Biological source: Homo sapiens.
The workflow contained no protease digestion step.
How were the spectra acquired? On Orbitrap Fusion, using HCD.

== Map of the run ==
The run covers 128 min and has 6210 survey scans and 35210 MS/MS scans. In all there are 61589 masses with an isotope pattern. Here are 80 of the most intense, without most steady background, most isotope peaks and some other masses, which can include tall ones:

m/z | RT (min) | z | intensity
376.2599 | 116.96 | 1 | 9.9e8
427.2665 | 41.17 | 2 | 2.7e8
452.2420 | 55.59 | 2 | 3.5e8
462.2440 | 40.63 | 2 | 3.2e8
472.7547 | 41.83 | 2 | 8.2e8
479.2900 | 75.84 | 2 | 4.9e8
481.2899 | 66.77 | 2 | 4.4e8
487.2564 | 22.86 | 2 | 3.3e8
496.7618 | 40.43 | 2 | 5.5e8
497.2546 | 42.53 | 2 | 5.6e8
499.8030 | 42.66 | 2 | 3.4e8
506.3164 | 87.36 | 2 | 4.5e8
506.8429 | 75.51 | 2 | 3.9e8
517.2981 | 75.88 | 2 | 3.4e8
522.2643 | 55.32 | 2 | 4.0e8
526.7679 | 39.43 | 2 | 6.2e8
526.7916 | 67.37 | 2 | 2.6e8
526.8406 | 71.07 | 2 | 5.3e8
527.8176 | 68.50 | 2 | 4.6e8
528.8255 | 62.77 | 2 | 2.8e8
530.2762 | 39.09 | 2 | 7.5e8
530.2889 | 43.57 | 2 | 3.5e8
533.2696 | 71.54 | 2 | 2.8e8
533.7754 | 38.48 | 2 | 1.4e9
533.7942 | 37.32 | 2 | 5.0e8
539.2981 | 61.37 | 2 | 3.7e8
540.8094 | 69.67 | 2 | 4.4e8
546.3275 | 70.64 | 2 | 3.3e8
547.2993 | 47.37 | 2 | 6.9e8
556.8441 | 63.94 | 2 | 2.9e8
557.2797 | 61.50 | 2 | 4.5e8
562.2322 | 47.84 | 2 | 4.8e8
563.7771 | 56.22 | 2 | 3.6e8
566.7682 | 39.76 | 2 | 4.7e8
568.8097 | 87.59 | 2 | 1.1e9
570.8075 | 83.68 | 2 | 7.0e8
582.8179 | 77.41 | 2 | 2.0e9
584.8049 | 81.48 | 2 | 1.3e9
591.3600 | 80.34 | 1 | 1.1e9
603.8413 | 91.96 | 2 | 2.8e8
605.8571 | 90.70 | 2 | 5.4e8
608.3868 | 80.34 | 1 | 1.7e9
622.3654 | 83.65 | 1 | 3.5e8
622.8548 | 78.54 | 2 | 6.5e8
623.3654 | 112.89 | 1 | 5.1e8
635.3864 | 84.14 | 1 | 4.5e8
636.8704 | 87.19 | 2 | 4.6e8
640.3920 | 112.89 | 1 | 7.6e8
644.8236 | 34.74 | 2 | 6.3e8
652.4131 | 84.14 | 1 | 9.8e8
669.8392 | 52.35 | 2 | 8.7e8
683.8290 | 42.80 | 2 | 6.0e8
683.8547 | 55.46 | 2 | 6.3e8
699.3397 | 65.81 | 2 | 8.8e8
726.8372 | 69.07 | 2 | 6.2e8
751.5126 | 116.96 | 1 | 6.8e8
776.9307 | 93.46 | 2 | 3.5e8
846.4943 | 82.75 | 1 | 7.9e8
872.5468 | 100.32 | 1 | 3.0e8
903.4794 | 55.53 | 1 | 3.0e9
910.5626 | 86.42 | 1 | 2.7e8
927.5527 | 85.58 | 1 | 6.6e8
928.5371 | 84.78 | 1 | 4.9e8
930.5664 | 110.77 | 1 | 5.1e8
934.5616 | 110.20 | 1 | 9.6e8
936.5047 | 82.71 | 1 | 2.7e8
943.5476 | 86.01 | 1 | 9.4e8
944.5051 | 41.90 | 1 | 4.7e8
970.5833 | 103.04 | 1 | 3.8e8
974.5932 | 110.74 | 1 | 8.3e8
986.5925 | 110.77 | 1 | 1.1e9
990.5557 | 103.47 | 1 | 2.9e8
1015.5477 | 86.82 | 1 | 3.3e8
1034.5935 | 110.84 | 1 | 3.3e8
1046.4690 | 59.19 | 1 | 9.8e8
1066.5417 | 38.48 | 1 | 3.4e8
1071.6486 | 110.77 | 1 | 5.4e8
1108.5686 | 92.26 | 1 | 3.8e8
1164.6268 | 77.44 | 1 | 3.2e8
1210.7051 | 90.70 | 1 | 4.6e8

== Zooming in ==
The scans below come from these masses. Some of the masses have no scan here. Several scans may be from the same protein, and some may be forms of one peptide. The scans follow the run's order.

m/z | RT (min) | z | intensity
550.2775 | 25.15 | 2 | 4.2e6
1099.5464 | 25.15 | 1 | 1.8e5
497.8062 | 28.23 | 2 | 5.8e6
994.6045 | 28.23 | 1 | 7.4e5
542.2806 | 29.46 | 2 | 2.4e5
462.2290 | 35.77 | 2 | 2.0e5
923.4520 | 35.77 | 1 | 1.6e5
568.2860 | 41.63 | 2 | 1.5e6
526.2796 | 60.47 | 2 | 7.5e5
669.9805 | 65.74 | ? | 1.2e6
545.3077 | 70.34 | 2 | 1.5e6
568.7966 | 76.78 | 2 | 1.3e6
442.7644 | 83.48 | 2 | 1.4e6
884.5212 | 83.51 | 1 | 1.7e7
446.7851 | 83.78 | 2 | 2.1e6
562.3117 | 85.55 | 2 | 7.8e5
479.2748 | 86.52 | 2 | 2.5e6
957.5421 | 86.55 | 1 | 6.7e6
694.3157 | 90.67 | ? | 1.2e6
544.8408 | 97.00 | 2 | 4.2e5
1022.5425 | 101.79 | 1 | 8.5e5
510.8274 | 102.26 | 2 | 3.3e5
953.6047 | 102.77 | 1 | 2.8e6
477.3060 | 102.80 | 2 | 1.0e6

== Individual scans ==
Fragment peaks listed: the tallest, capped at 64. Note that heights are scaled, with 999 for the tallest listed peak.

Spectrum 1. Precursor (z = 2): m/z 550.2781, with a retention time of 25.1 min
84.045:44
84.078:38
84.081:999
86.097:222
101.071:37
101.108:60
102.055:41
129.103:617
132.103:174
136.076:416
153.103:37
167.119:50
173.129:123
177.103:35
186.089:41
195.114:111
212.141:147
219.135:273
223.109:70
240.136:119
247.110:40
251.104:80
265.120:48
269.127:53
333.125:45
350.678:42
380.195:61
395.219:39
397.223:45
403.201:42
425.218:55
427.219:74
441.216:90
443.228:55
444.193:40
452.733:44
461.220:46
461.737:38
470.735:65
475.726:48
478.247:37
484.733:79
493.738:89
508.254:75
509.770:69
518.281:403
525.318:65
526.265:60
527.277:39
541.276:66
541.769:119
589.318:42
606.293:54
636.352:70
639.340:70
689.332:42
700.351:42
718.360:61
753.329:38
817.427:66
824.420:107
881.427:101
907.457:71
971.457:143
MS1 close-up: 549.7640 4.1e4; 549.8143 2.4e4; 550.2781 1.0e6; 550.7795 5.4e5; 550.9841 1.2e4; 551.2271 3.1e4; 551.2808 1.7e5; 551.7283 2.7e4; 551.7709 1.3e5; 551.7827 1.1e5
Top candidate: KM(+15.99)GQKEYSI
Posterior probability: 99%
Protein: Interferon-induced, double-stranded RNA-activated protein kinase (EIF2AK2, P19525)
Peak assignments: 84.045 = Imm-E-H2O, 84.081 = Imm-K-NH3, 86.097 = Imm-L/I, 101.071 = Imm-Q, 101.108 = a1, 102.055 = Imm-E, 132.103 = y1, 136.076 = Imm-Y, 212.141 = b2-CH4SO, 219.135 = y2, 333.125 = int M(+15.99)GQ, 350.678 = b6-H2O^2+, 397.223 = b4-CH4SO, 441.216 = b7^2+, 443.228 = int GQKE, 444.193 = b4-NH3, 461.220 = b4, 475.726 = b8-H2O^2+, 484.733 = b8^2+, 518.281 = parent-CH4SO^2+, 525.318 = b5-CH4SO, 541.276 = parent-H2O^2+, 541.769 = parent-NH3^2+, 589.318 = b5, 639.340 = y5, 700.351 = b6-H2O, 718.360 = b6, 817.427 = b7-CH4SO, 824.420 = y7, 881.427 = b7, 907.457 = y8-CH4SO, 971.457 = y8

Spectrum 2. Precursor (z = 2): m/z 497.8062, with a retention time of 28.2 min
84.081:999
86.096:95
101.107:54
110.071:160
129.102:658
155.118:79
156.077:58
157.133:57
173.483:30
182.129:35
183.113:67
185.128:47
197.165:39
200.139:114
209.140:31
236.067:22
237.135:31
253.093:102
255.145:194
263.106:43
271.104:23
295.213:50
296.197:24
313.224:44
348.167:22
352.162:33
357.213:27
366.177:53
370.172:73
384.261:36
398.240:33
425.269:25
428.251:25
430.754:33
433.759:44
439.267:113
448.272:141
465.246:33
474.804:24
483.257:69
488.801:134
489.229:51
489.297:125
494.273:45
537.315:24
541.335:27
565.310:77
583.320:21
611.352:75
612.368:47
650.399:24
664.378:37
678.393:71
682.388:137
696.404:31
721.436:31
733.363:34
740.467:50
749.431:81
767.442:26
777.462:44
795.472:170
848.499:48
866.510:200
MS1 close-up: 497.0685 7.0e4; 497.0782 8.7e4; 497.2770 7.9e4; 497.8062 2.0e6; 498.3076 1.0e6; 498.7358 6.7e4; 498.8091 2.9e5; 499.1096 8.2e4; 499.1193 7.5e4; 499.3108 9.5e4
Top candidate: KALAKLDHV
Posterior probability: 99%
Protein: Interferon-induced, double-stranded RNA-activated protein kinase (EIF2AK2, P19525)
Peak assignments: 84.081 = Imm-K-NH3, 86.096 = Imm-L/I, 101.107 = a1, 110.071 = Imm-H, 157.133 = int AL-CO, 182.129 = b2-H2O, 183.113 = b2-NH3, 185.128 = int AL, 200.139 = b2, 237.135 = y2-H2O, 253.093 = int DH, 255.145 = y2, 295.213 = b3-H2O, 296.197 = b3-NH3, 313.224 = b3, 352.162 = y3-H2O, 357.213 = int KLD, 366.177 = int LDH, 370.172 = y3, 384.261 = b4, 398.240 = y7^2+, 428.251 = int AKLD, 430.754 = b8-NH3^2+, 433.759 = y8^2+, 439.267 = b8^2+, 465.246 = y4-H2O, 483.257 = y4, 488.801 = parent-H2O^2+, 489.297 = parent-NH3^2+, 494.273 = int KLDH, 611.352 = y5, 664.378 = y6-H2O, 682.388 = y6, 740.467 = b7, 777.462 = y7-H2O, 795.472 = y7, 848.499 = y8-H2O, 866.510 = y8

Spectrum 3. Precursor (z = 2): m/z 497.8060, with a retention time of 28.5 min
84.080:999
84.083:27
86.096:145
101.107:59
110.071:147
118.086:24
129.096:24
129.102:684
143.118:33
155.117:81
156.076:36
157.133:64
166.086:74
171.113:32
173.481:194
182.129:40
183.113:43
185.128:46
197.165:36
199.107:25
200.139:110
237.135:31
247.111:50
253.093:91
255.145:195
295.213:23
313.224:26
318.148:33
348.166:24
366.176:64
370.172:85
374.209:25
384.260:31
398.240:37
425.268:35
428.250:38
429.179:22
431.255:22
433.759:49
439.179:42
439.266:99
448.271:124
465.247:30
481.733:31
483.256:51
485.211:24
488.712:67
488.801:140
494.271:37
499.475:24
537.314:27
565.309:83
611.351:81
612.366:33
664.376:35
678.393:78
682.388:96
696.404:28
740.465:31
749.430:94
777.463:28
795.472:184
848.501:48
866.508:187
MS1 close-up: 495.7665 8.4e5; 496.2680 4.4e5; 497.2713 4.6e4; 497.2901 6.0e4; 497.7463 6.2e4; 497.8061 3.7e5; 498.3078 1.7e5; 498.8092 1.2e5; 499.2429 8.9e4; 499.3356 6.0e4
The same precursor as scan 2 and at about the same time. Recurring here: that scan's y3, y4, y5, y6, y7, y7^2+, y8 and y8^2+.
Top candidate: KALAKLDHV
Posterior probability: 99%
Protein: Interferon-induced, double-stranded RNA-activated protein kinase (EIF2AK2, P19525)
Peak assignments: 84.080 = Imm-K-NH3, 86.096 = Imm-L/I, 101.107 = a1, 110.071 = Imm-H, 118.086 = y1, 182.129 = b2-H2O, 183.113 = b2-NH3, 200.139 = b2, 237.135 = y2-H2O, 255.145 = y2, 295.213 = b3-H2O, 313.224 = b3, 366.176 = int LDH, 370.172 = y3, 384.260 = b4, 398.240 = y7^2+, 428.250 = int AKLD, 433.759 = y8^2+, 439.266 = b8^2+, 465.247 = y4-H2O, 483.256 = y4, 488.801 = parent-H2O^2+, 494.271 = int KLDH, 611.351 = y5, 664.376 = y6-H2O, 682.388 = y6, 740.465 = b7, 777.463 = y7-H2O, 795.472 = y7, 848.501 = y8-H2O, 866.508 = y8

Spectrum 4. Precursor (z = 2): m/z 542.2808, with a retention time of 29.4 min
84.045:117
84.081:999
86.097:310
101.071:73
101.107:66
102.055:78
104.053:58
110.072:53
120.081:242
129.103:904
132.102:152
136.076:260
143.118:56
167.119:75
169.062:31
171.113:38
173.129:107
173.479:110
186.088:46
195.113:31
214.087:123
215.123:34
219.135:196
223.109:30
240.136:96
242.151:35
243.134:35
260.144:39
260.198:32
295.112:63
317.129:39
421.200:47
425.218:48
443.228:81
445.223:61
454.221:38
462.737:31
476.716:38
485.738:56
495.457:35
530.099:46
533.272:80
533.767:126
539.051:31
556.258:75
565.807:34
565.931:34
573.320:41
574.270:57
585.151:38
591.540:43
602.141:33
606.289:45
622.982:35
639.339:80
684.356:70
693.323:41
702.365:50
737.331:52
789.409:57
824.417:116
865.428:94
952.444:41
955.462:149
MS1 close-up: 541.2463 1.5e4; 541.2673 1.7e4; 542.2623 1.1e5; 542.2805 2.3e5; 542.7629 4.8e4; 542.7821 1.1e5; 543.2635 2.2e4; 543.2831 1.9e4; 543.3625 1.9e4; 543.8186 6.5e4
Against scan 1, the neutral mass is about 15.99 Da lighter. Recurring here: scan 1's y1, y2, y5 and y7. Shifted by that mass: scan 1's b4 to 445.223, b5 to 573.320, b6 to 702.365, b7 to 865.428, y8 to 955.462.
Top candidate: KMGQKEYSI
Posterior probability: 99%
Protein: Interferon-induced, double-stranded RNA-activated protein kinase (EIF2AK2, P19525)
Peak assignments: 84.045 = Imm-E-H2O, 84.081 = Imm-K-NH3, 86.097 = Imm-L/I, 101.071 = Imm-Q, 101.107 = a1, 102.055 = Imm-E, 104.053 = Imm-M, 132.102 = y1, 136.076 = Imm-Y, 219.135 = y2, 260.144 = b2, 317.129 = int MGQ, 443.228 = int GQKE, 445.223 = b4, 533.272 = parent-H2O^2+, 533.767 = parent-NH3^2+, 573.320 = b5, 639.339 = y5, 684.356 = b6-H2O, 702.365 = b6, 824.417 = y7, 865.428 = b7, 955.462 = y8

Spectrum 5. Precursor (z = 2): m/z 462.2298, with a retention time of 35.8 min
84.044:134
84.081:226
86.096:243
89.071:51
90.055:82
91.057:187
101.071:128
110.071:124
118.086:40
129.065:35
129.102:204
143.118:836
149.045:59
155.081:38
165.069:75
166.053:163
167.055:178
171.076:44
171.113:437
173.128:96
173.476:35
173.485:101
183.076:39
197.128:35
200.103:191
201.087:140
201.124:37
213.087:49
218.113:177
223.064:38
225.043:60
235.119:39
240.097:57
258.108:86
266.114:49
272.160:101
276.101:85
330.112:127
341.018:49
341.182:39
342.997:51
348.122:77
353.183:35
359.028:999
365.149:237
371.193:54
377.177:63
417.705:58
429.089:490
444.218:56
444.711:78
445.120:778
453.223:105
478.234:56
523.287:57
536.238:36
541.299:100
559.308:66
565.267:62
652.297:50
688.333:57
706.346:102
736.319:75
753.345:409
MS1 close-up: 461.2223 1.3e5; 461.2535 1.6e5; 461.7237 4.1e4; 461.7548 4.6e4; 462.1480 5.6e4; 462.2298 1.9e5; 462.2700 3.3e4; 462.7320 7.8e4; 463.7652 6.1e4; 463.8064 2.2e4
Top candidate: AVTSSIM(+15.99)QA
Posterior probability: 99%
Protein: Enhancer of mRNA-decapping protein 4 (EDC4, Q6P2E9)
Peak assignments: 84.044 = Imm-Q-NH3, 86.096 = Imm-L/I, 90.055 = y1, 101.071 = Imm-Q, 143.118 = a2, 171.113 = b2, 200.103 = y2-H2O, 201.087 = y2-NH3, 218.113 = y2, 272.160 = b3, 341.182 = b4-H2O, 348.122 = y3-NH3, 365.149 = y3, 453.223 = parent-H2O^2+, 478.234 = y4, 541.299 = b6-H2O, 559.308 = b6, 565.267 = y5, 652.297 = y6, 688.333 = b7-H2O, 706.346 = b7, 736.319 = y7-NH3, 753.345 = y7

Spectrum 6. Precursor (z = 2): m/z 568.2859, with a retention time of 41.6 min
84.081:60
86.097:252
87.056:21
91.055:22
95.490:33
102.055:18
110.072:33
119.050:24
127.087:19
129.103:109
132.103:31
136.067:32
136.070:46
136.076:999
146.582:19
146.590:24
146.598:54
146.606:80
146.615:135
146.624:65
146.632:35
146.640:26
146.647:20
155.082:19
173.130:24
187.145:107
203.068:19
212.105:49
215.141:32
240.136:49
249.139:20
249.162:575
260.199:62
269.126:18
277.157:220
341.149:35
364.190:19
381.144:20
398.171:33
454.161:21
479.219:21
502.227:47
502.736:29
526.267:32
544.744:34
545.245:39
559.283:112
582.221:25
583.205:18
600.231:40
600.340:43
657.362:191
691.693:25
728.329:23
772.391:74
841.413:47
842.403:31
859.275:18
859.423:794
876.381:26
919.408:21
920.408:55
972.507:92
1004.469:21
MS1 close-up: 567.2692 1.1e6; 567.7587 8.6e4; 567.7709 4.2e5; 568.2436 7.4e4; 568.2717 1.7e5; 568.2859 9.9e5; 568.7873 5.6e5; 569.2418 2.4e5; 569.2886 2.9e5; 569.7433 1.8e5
Top candidate: YLSDGPNEKI
Posterior probability: 99%
Protein: Importin subunit alpha-7 (KPNA6, O60684)
Peak assignments: 84.081 = Imm-K-NH3, 86.097 = Imm-L/I, 87.056 = Imm-N, 102.055 = Imm-E, 127.087 = int GP-CO, 132.103 = y1, 136.076 = Imm-Y, 155.082 = int GP, 203.068 = int SD, 212.105 = int PN, 249.162 = a2, 260.199 = y2, 269.126 = int GPN, 277.157 = b2, 341.149 = int PNE, 364.190 = b3, 398.171 = int GPNE, 479.219 = b4, 559.283 = parent-H2O^2+, 600.340 = y5, 657.362 = y6, 772.391 = y7, 841.413 = y8-H2O, 842.403 = y8-NH3, 859.423 = y8, 876.381 = b8, 972.507 = y9, 1004.469 = b9

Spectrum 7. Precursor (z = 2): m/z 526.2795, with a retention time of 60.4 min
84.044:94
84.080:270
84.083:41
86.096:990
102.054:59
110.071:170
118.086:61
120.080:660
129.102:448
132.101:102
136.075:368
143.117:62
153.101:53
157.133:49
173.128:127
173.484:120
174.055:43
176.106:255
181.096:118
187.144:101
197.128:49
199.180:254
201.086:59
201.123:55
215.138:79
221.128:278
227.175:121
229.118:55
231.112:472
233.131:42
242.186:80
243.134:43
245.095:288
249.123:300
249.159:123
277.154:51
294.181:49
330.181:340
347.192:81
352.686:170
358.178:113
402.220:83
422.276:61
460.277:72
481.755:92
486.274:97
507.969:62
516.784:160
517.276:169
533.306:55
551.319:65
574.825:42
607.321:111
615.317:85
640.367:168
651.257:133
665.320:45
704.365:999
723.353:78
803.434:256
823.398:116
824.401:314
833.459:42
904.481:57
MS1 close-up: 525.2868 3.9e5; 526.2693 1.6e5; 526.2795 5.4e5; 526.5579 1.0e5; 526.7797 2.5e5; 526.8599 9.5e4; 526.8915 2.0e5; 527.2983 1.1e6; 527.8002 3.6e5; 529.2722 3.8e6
Top candidate: FTVPM(+15.99)LKEA
Posterior probability: 99%
Protein: X-ray repair cross-complementing protein 6 (XRCC6, P12956)
Peak assignments: 84.044 = Imm-E-H2O, 84.080 = Imm-K-NH3, 86.096 = Imm-L/I, 102.054 = Imm-E, 120.080 = Imm-F, 173.128 = int TV-CO, 197.128 = int VP, 201.086 = y2-H2O, 201.123 = int TV, 221.128 = a2, 231.112 = b2-H2O, 242.186 = int LK, 245.095 = int PM(+15.99), 249.123 = b2, 330.181 = b3-H2O, 347.192 = y3, 352.686 = y6^2+, 358.178 = int PM(+15.99)L, 402.220 = y7^2+, 460.277 = y4, 481.755 = b8^2+, 486.274 = int PM(+15.99)LK, 517.276 = parent-H2O^2+, 615.317 = int PM(+15.99)LKE, 640.367 = y6-CH4SO, 704.365 = y6, 803.434 = y7, 833.459 = b7, 904.481 = y8

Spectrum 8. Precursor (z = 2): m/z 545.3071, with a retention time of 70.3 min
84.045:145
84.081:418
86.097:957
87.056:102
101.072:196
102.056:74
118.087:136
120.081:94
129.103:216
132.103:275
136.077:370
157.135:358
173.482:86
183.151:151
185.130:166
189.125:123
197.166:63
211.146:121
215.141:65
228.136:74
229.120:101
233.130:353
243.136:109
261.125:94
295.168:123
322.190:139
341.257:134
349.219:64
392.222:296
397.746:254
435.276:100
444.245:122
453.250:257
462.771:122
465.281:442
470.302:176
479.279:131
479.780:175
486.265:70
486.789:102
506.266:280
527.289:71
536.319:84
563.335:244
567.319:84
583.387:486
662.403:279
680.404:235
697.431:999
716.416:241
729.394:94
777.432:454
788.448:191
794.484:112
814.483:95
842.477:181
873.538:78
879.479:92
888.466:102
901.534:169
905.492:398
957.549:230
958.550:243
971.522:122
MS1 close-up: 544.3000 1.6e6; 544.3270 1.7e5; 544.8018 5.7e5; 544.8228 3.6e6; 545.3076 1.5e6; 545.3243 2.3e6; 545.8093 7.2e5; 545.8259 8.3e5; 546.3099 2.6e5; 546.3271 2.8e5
Top candidate: ALQDVQIRF
Posterior probability: 99%
Protein: Enhancer of mRNA-decapping protein 4 (EDC4, Q6P2E9)
Peak assignments: 84.045 = Imm-Q-NH3, 86.097 = Imm-L/I, 101.072 = Imm-Q, 120.081 = Imm-F, 157.135 = a2, 185.130 = b2, 322.190 = y2, 435.276 = y3, 444.245 = y7-H2O^2+, 453.250 = y7^2+, 462.771 = b8^2+, 527.289 = b5, 563.335 = y4, 662.403 = y5, 777.432 = y6, 888.466 = y7-NH3, 905.492 = y7
Apparently also in the isolation window: KVIEINPYL (2+), giving 132.103 = y1, 295.168 = y2, 341.257 = b3, 392.222 = y3, 470.302 = b4, 506.266 = y4, 583.387 = b5, 697.431 = b6, 794.484 = b7, 957.549 = b8

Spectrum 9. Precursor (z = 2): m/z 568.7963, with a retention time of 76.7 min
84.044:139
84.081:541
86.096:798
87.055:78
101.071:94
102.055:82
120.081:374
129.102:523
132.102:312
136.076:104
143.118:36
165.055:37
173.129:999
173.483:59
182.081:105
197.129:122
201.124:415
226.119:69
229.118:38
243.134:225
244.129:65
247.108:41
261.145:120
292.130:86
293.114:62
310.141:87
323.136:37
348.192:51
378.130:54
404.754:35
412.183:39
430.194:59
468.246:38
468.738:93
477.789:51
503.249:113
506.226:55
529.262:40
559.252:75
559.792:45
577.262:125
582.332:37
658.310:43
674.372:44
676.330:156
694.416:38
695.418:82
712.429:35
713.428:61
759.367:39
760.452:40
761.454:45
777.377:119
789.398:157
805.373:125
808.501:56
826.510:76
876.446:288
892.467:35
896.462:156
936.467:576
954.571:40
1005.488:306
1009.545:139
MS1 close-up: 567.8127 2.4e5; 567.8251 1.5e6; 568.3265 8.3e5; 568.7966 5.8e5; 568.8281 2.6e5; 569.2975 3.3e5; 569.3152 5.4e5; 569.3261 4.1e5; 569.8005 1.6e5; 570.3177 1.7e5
Top candidate: SLFDDKAVEI
Posterior probability: 99%
Protein: Syntaxin-5 (STX5, Q13190)
Peak assignments: 84.044 = Imm-E-H2O, 84.081 = Imm-K-NH3, 86.096 = Imm-L/I, 102.055 = Imm-E, 120.081 = Imm-F, 132.102 = y1, 173.129 = a2, 201.124 = b2, 229.118 = int VE, 243.134 = y2-H2O, 244.129 = int DK, 261.145 = y2, 348.192 = b3, 378.130 = int FDD, 430.194 = int DDKA, 468.738 = y8^2+, 503.249 = b9^2+, 506.226 = int FDDK, 559.792 = parent-H2O^2+, 674.372 = y6, 759.367 = b7-H2O, 777.377 = b7, 789.398 = y7, 876.446 = b8, 936.467 = y8, 1005.488 = b9

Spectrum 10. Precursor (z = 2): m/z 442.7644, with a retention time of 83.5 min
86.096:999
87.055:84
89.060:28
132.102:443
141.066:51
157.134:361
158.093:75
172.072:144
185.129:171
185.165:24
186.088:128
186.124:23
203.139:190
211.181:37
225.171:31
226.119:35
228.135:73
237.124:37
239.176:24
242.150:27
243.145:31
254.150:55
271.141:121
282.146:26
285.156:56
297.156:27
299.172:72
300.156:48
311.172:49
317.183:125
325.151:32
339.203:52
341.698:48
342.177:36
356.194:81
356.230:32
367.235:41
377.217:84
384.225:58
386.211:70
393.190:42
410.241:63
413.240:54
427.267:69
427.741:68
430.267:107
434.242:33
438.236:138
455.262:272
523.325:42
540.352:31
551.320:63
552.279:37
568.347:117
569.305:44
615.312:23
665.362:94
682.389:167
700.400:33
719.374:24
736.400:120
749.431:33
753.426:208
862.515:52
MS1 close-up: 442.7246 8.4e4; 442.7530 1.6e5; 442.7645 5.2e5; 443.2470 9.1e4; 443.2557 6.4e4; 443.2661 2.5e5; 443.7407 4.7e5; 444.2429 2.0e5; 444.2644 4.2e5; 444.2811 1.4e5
Top candidate: ALGNVINAL
Posterior probability: 99%
Protein: Kinesin-like protein KIF18A (KIF18A, Q8NI77)
Peak assignments: 86.096 = Imm-L/I, 87.055 = Imm-N, 132.102 = y1, 157.134 = a2, 158.093 = int NA-CO, 172.072 = int GN, 185.129 = b2, 186.088 = int NA, 203.139 = y2, 228.135 = int IN, 242.150 = b3, 271.141 = int GNV, 285.156 = int LGN, 299.172 = y3-H2O, 300.156 = y3-NH3, 317.183 = y3, 356.194 = b4, 384.225 = int LGNV, 413.240 = y4-NH3, 427.267 = a5, 430.267 = y4, 438.236 = b5-NH3, 455.262 = b5, 540.352 = a6, 551.320 = b6-NH3, 568.347 = b6, 665.362 = b7-NH3, 682.389 = b7, 700.400 = y7, 736.400 = b8-NH3, 753.426 = b8

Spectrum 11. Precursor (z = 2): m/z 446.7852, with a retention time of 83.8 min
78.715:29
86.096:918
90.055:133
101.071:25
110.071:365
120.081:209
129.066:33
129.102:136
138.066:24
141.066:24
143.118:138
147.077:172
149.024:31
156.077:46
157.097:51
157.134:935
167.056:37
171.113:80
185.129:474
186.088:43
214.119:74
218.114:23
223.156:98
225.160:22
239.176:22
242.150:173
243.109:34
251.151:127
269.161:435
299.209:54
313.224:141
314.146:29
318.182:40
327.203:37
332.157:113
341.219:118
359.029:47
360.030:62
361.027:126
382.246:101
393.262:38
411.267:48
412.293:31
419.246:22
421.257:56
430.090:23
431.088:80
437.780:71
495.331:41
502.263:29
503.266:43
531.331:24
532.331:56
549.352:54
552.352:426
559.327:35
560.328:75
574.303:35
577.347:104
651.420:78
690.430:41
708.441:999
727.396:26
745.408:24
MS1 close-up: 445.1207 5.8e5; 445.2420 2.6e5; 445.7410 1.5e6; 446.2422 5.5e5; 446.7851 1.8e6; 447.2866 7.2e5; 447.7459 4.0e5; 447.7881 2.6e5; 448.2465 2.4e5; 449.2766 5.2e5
Top candidate: ALGVGLLHI
Posterior probability: 99%
Protein: ORM1-like protein 1 (ORMDL1, Q9P0S3)
Peak assignments: 86.096 = Imm-L/I, 110.071 = Imm-H, 129.102 = int GV-CO, 157.097 = int GV, 157.134 = a2, 185.129 = b2, 214.119 = int GVG, 242.150 = b3, 251.151 = y2-H2O, 269.161 = y2, 313.224 = a4, 327.203 = int LGVG, 341.219 = b4, 382.246 = y3, 411.267 = y8^2+, 421.257 = int GLLH, 437.780 = parent-H2O^2+, 495.331 = y4, 552.352 = y5, 651.420 = y6, 708.441 = y7
Apparently also in the isolation window: GLFAGLGGAGA (2+), giving 90.055 = y1, 147.077 = y2, 171.113 = b2, 218.114 = y3, 318.182 = b3, 332.157 = y5, 502.263 = y7, 559.327 = b6

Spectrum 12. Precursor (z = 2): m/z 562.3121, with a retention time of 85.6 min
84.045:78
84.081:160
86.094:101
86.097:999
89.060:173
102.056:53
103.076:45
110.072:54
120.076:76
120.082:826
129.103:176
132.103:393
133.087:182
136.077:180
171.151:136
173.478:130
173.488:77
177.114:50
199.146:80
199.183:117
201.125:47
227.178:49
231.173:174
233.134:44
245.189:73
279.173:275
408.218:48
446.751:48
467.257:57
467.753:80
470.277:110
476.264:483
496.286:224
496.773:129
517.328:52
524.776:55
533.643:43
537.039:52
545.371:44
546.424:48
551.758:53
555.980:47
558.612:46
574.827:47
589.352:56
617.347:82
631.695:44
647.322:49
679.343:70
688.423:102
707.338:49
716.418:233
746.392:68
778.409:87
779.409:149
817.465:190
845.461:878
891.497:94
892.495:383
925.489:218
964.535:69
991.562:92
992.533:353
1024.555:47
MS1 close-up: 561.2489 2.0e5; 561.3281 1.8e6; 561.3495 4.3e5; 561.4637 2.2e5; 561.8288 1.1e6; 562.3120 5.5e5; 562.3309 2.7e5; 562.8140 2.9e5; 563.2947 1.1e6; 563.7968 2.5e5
Top candidate: VVDRFVEFL
Posterior probability: 99%
Protein: Importin subunit alpha-7 (KPNA6, O60684)
Peak assignments: 84.045 = Imm-E-H2O, 86.097 = Imm-L/I, 102.056 = Imm-E, 120.082 = Imm-F, 132.103 = y1, 171.151 = a2, 199.146 = b2, 279.173 = y2, 408.218 = y3, 470.277 = b4, 496.773 = b8^2+, 589.352 = a5, 617.347 = b5, 688.423 = a6, 716.418 = b6, 817.465 = a7, 845.461 = b7, 925.489 = y7, 964.535 = a8, 992.533 = b8, 1024.555 = y8

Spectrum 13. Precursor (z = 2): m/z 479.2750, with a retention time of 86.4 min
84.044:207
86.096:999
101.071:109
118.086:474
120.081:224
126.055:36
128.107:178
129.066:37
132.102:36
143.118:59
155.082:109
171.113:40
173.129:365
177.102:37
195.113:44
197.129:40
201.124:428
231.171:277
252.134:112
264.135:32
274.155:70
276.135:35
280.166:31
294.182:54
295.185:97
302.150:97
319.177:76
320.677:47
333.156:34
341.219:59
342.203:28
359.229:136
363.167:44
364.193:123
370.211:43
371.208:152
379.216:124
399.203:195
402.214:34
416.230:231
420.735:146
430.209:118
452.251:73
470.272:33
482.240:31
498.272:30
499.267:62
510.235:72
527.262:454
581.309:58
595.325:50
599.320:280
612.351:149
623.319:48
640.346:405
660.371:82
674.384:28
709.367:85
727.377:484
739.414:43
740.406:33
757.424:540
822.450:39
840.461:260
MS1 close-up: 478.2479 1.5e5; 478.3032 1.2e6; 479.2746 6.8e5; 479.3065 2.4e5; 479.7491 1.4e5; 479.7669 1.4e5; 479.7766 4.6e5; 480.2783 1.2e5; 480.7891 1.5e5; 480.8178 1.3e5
Top candidate: VTPPGFQLV
Posterior probability: 99%
Protein: X-ray repair cross-complementing protein 6 (XRCC6, P12956)
Peak assignments: 84.044 = Imm-Q-NH3, 86.096 = Imm-L/I, 101.071 = Imm-Q, 118.086 = y1, 120.081 = Imm-F, 155.082 = int PG, 173.129 = a2, 195.113 = int PP, 201.124 = b2, 231.171 = y2, 252.134 = int PPG, 276.135 = int FQ, 280.166 = b3-H2O, 302.150 = int PGF, 333.156 = int GFQ, 341.219 = y3-H2O, 342.203 = y3-NH3, 359.229 = y3, 399.203 = int PPGF, 430.209 = int PGFQ, 452.251 = b5, 470.272 = parent-H2O^2+, 527.262 = int PPGFQ, 581.309 = b6-H2O, 599.320 = b6, 640.346 = int PPGFQL, 660.371 = y6, 709.367 = b7-H2O, 727.377 = b7, 757.424 = y7, 822.450 = b8-H2O, 840.461 = b8

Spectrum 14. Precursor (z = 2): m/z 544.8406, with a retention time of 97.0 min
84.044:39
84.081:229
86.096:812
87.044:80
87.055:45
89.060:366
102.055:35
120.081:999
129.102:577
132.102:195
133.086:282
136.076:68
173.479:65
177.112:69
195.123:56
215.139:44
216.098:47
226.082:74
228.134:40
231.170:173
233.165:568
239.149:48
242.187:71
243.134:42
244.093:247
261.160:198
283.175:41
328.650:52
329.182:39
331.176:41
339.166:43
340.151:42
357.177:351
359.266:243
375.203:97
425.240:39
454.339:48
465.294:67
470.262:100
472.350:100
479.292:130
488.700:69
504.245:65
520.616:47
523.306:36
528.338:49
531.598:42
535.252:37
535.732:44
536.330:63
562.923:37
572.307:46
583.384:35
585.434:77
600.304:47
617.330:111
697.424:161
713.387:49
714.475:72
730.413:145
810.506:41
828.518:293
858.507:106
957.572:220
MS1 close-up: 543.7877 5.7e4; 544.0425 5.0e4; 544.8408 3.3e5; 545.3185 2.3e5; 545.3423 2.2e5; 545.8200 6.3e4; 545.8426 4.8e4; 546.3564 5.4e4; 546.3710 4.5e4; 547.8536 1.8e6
Top candidate: FLNELIKVL
Posterior probability: 99%
Protein: ADP-ribosylation factor-binding protein GGA2 (GGA2, Q9UJY4)
Peak assignments: 84.044 = Imm-E-H2O, 84.081 = Imm-K-NH3, 86.096 = Imm-L/I, 87.055 = Imm-N, 102.055 = Imm-E, 120.081 = Imm-F, 132.102 = y1, 215.139 = int EL-CO, 216.098 = int NE-CO, 226.082 = int NE-H2O, 228.134 = int LN, 231.170 = y2, 233.165 = a2, 242.187 = int IK, 243.134 = int EL, 244.093 = int NE, 261.160 = b2, 339.166 = int LNE-H2O, 357.177 = int LNE, 359.266 = y3, 375.203 = b3, 454.339 = y4-H2O, 470.262 = int LNEL, 472.350 = y4, 479.292 = b8^2+, 504.245 = b4, 536.330 = parent-NH3^2+, 585.434 = y5, 600.304 = b5-NH3, 617.330 = b5, 713.387 = b6-NH3, 714.475 = y6, 730.413 = b6, 810.506 = y7-H2O, 828.518 = y7, 858.507 = b7, 957.572 = b8

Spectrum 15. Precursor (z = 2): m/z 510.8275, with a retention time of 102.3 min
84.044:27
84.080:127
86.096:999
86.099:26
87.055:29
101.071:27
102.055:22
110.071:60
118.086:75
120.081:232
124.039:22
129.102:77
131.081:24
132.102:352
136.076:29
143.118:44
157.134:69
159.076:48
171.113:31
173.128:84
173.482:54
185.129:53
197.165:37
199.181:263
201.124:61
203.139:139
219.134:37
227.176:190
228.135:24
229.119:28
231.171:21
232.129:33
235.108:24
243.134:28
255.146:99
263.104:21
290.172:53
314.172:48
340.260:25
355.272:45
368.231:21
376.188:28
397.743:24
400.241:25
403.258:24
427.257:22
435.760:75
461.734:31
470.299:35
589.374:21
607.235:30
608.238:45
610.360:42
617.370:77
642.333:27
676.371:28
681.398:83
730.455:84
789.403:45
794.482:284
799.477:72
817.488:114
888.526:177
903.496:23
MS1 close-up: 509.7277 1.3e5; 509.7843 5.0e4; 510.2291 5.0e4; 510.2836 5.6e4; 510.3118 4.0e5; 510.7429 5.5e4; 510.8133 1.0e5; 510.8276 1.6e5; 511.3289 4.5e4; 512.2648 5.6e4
Top candidate: LILAELLHV
Posterior probability: 99%
Protein: Interferon-induced, double-stranded RNA-activated protein kinase (EIF2AK2, P19525)
Peak assignments: 84.044 = Imm-E-H2O, 86.096 = Imm-L/I, 102.055 = Imm-E, 110.071 = Imm-H, 118.086 = y1, 157.134 = int LA-CO, 185.129 = int LA, 199.181 = a2, 227.176 = b2, 243.134 = int EL, 255.146 = y2, 314.172 = int LAE, 340.260 = b3, 368.231 = y3, 397.743 = y7^2+, 427.257 = int ILAE, 610.360 = y5, 681.398 = y6, 794.482 = y7
Apparently also in the isolation window: KIIDFLSAL (2+), giving 132.102 = y1, 203.139 = y2, 290.172 = y3, 355.272 = b3, 403.258 = y4, 470.299 = b4, 617.370 = b5, 730.455 = b6, 817.488 = b7, 888.526 = b8

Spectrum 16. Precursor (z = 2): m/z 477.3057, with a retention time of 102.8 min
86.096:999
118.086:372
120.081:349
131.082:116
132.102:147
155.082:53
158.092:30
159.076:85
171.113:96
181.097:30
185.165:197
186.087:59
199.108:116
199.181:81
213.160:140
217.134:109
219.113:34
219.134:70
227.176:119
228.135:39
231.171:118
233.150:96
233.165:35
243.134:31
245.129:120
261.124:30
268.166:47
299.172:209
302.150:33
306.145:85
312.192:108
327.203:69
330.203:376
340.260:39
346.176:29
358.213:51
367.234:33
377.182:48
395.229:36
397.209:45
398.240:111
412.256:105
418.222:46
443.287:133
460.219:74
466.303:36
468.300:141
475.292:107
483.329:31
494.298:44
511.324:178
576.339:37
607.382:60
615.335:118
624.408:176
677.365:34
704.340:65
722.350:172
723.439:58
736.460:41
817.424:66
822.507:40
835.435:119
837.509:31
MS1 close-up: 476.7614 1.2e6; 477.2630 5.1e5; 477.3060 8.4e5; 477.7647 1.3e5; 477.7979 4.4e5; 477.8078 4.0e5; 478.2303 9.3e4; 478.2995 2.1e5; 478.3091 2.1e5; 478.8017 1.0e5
Top candidate: VLNALLPTL
Posterior probability: 99%
Protein: Kinesin-like protein KIF18A (KIF18A, Q8NI77)
Peak assignments: 86.096 = Imm-L/I, 132.102 = y1, 158.092 = int NA-CO, 171.113 = int PT-CO, 181.097 = int PT-H2O, 185.165 = a2, 186.087 = int NA, 199.108 = int PT, 199.181 = int LL-CO, 213.160 = b2, 227.176 = int LL, 228.135 = int LN, 233.150 = y2, 299.172 = int LNA, 312.192 = y3-H2O, 327.203 = b3, 330.203 = y3, 398.240 = b4, 412.256 = int LNAL, 443.287 = y4, 468.300 = parent-H2O^2+, 483.329 = a5, 494.298 = b5-NH3, 511.324 = b5, 607.382 = b6-NH3, 624.408 = b6, 723.439 = y7-H2O, 822.507 = b8, 837.509 = y8-NH3
Apparently also in the isolation window: SAFATPFLV (2+), giving 118.086 = y1, 159.076 = b2, 231.171 = y2, 306.145 = b3, 377.182 = b4, 475.292 = y4, 576.339 = y5, 722.350 = b7, 835.435 = b8

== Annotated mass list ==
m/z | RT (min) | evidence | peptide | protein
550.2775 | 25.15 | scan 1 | KM(+15.99)GQKEYSI | EIF2AK2
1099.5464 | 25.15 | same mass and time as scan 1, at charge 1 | KM(+15.99)GQKEYSI | EIF2AK2
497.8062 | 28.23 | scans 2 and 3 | KALAKLDHV | EIF2AK2
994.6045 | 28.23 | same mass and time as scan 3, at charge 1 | KALAKLDHV | EIF2AK2
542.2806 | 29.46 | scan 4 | KMGQKEYSI | EIF2AK2
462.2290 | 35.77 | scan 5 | AVTSSIM(+15.99)QA | EDC4
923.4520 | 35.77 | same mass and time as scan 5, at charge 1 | AVTSSIM(+15.99)QA | EDC4
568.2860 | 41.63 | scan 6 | YLSDGPNEKI | KPNA6
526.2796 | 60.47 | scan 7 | FTVPM(+15.99)LKEA | XRCC6
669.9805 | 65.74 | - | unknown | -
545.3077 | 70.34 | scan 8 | ALQDVQIRF | EDC4
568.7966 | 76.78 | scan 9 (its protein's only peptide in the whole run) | SLFDDKAVEI | STX5 (rests on one peptide)
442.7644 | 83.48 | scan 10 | ALGNVINAL | KIF18A
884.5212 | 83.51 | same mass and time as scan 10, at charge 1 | ALGNVINAL | KIF18A
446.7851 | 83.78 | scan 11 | ALGVGLLHI | ORMDL1
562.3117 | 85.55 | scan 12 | VVDRFVEFL | KPNA6
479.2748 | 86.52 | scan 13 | VTPPGFQLV | XRCC6
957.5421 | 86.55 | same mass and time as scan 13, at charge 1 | VTPPGFQLV | XRCC6
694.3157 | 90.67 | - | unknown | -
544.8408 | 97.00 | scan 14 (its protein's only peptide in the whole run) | FLNELIKVL | GGA2 (rests on one peptide)
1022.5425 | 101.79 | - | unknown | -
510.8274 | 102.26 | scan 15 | LILAELLHV | EIF2AK2
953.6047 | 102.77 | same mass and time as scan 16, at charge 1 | VLNALLPTL | KIF18A
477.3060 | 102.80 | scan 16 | VLNALLPTL | KIF18A

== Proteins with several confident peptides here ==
- Scans 1, 2, 3, 4 and 15: 3 peptides of Interferon-induced, double-stranded RNA-activated protein kinase (EIF2AK2, P19525). These scans cover residues 136-144, 310-318 and 476-484 of its 551 residues.
- Scans 5 and 8: 2 peptides of Enhancer of mRNA-decapping protein 4 (EDC4, Q6P2E9). These scans cover residues 515-523 and 1237-1245 of its 1401 residues.
- Scans 6 and 12: 2 peptides of Importin subunit alpha-7 (KPNA6, O60684). These scans cover residues 125-133 and 278-287 of its 536 residues.
- Scans 7 and 13: 2 peptides of X-ray repair cross-complementing protein 6 (XRCC6, P12956). These scans cover residues 427-435 and 576-584 of its 609 residues.
- Scans 10 and 16: 2 peptides of Kinesin-like protein KIF18A (KIF18A, Q8NI77). These scans cover residues 287-295 and 572-580 of its 898 residues.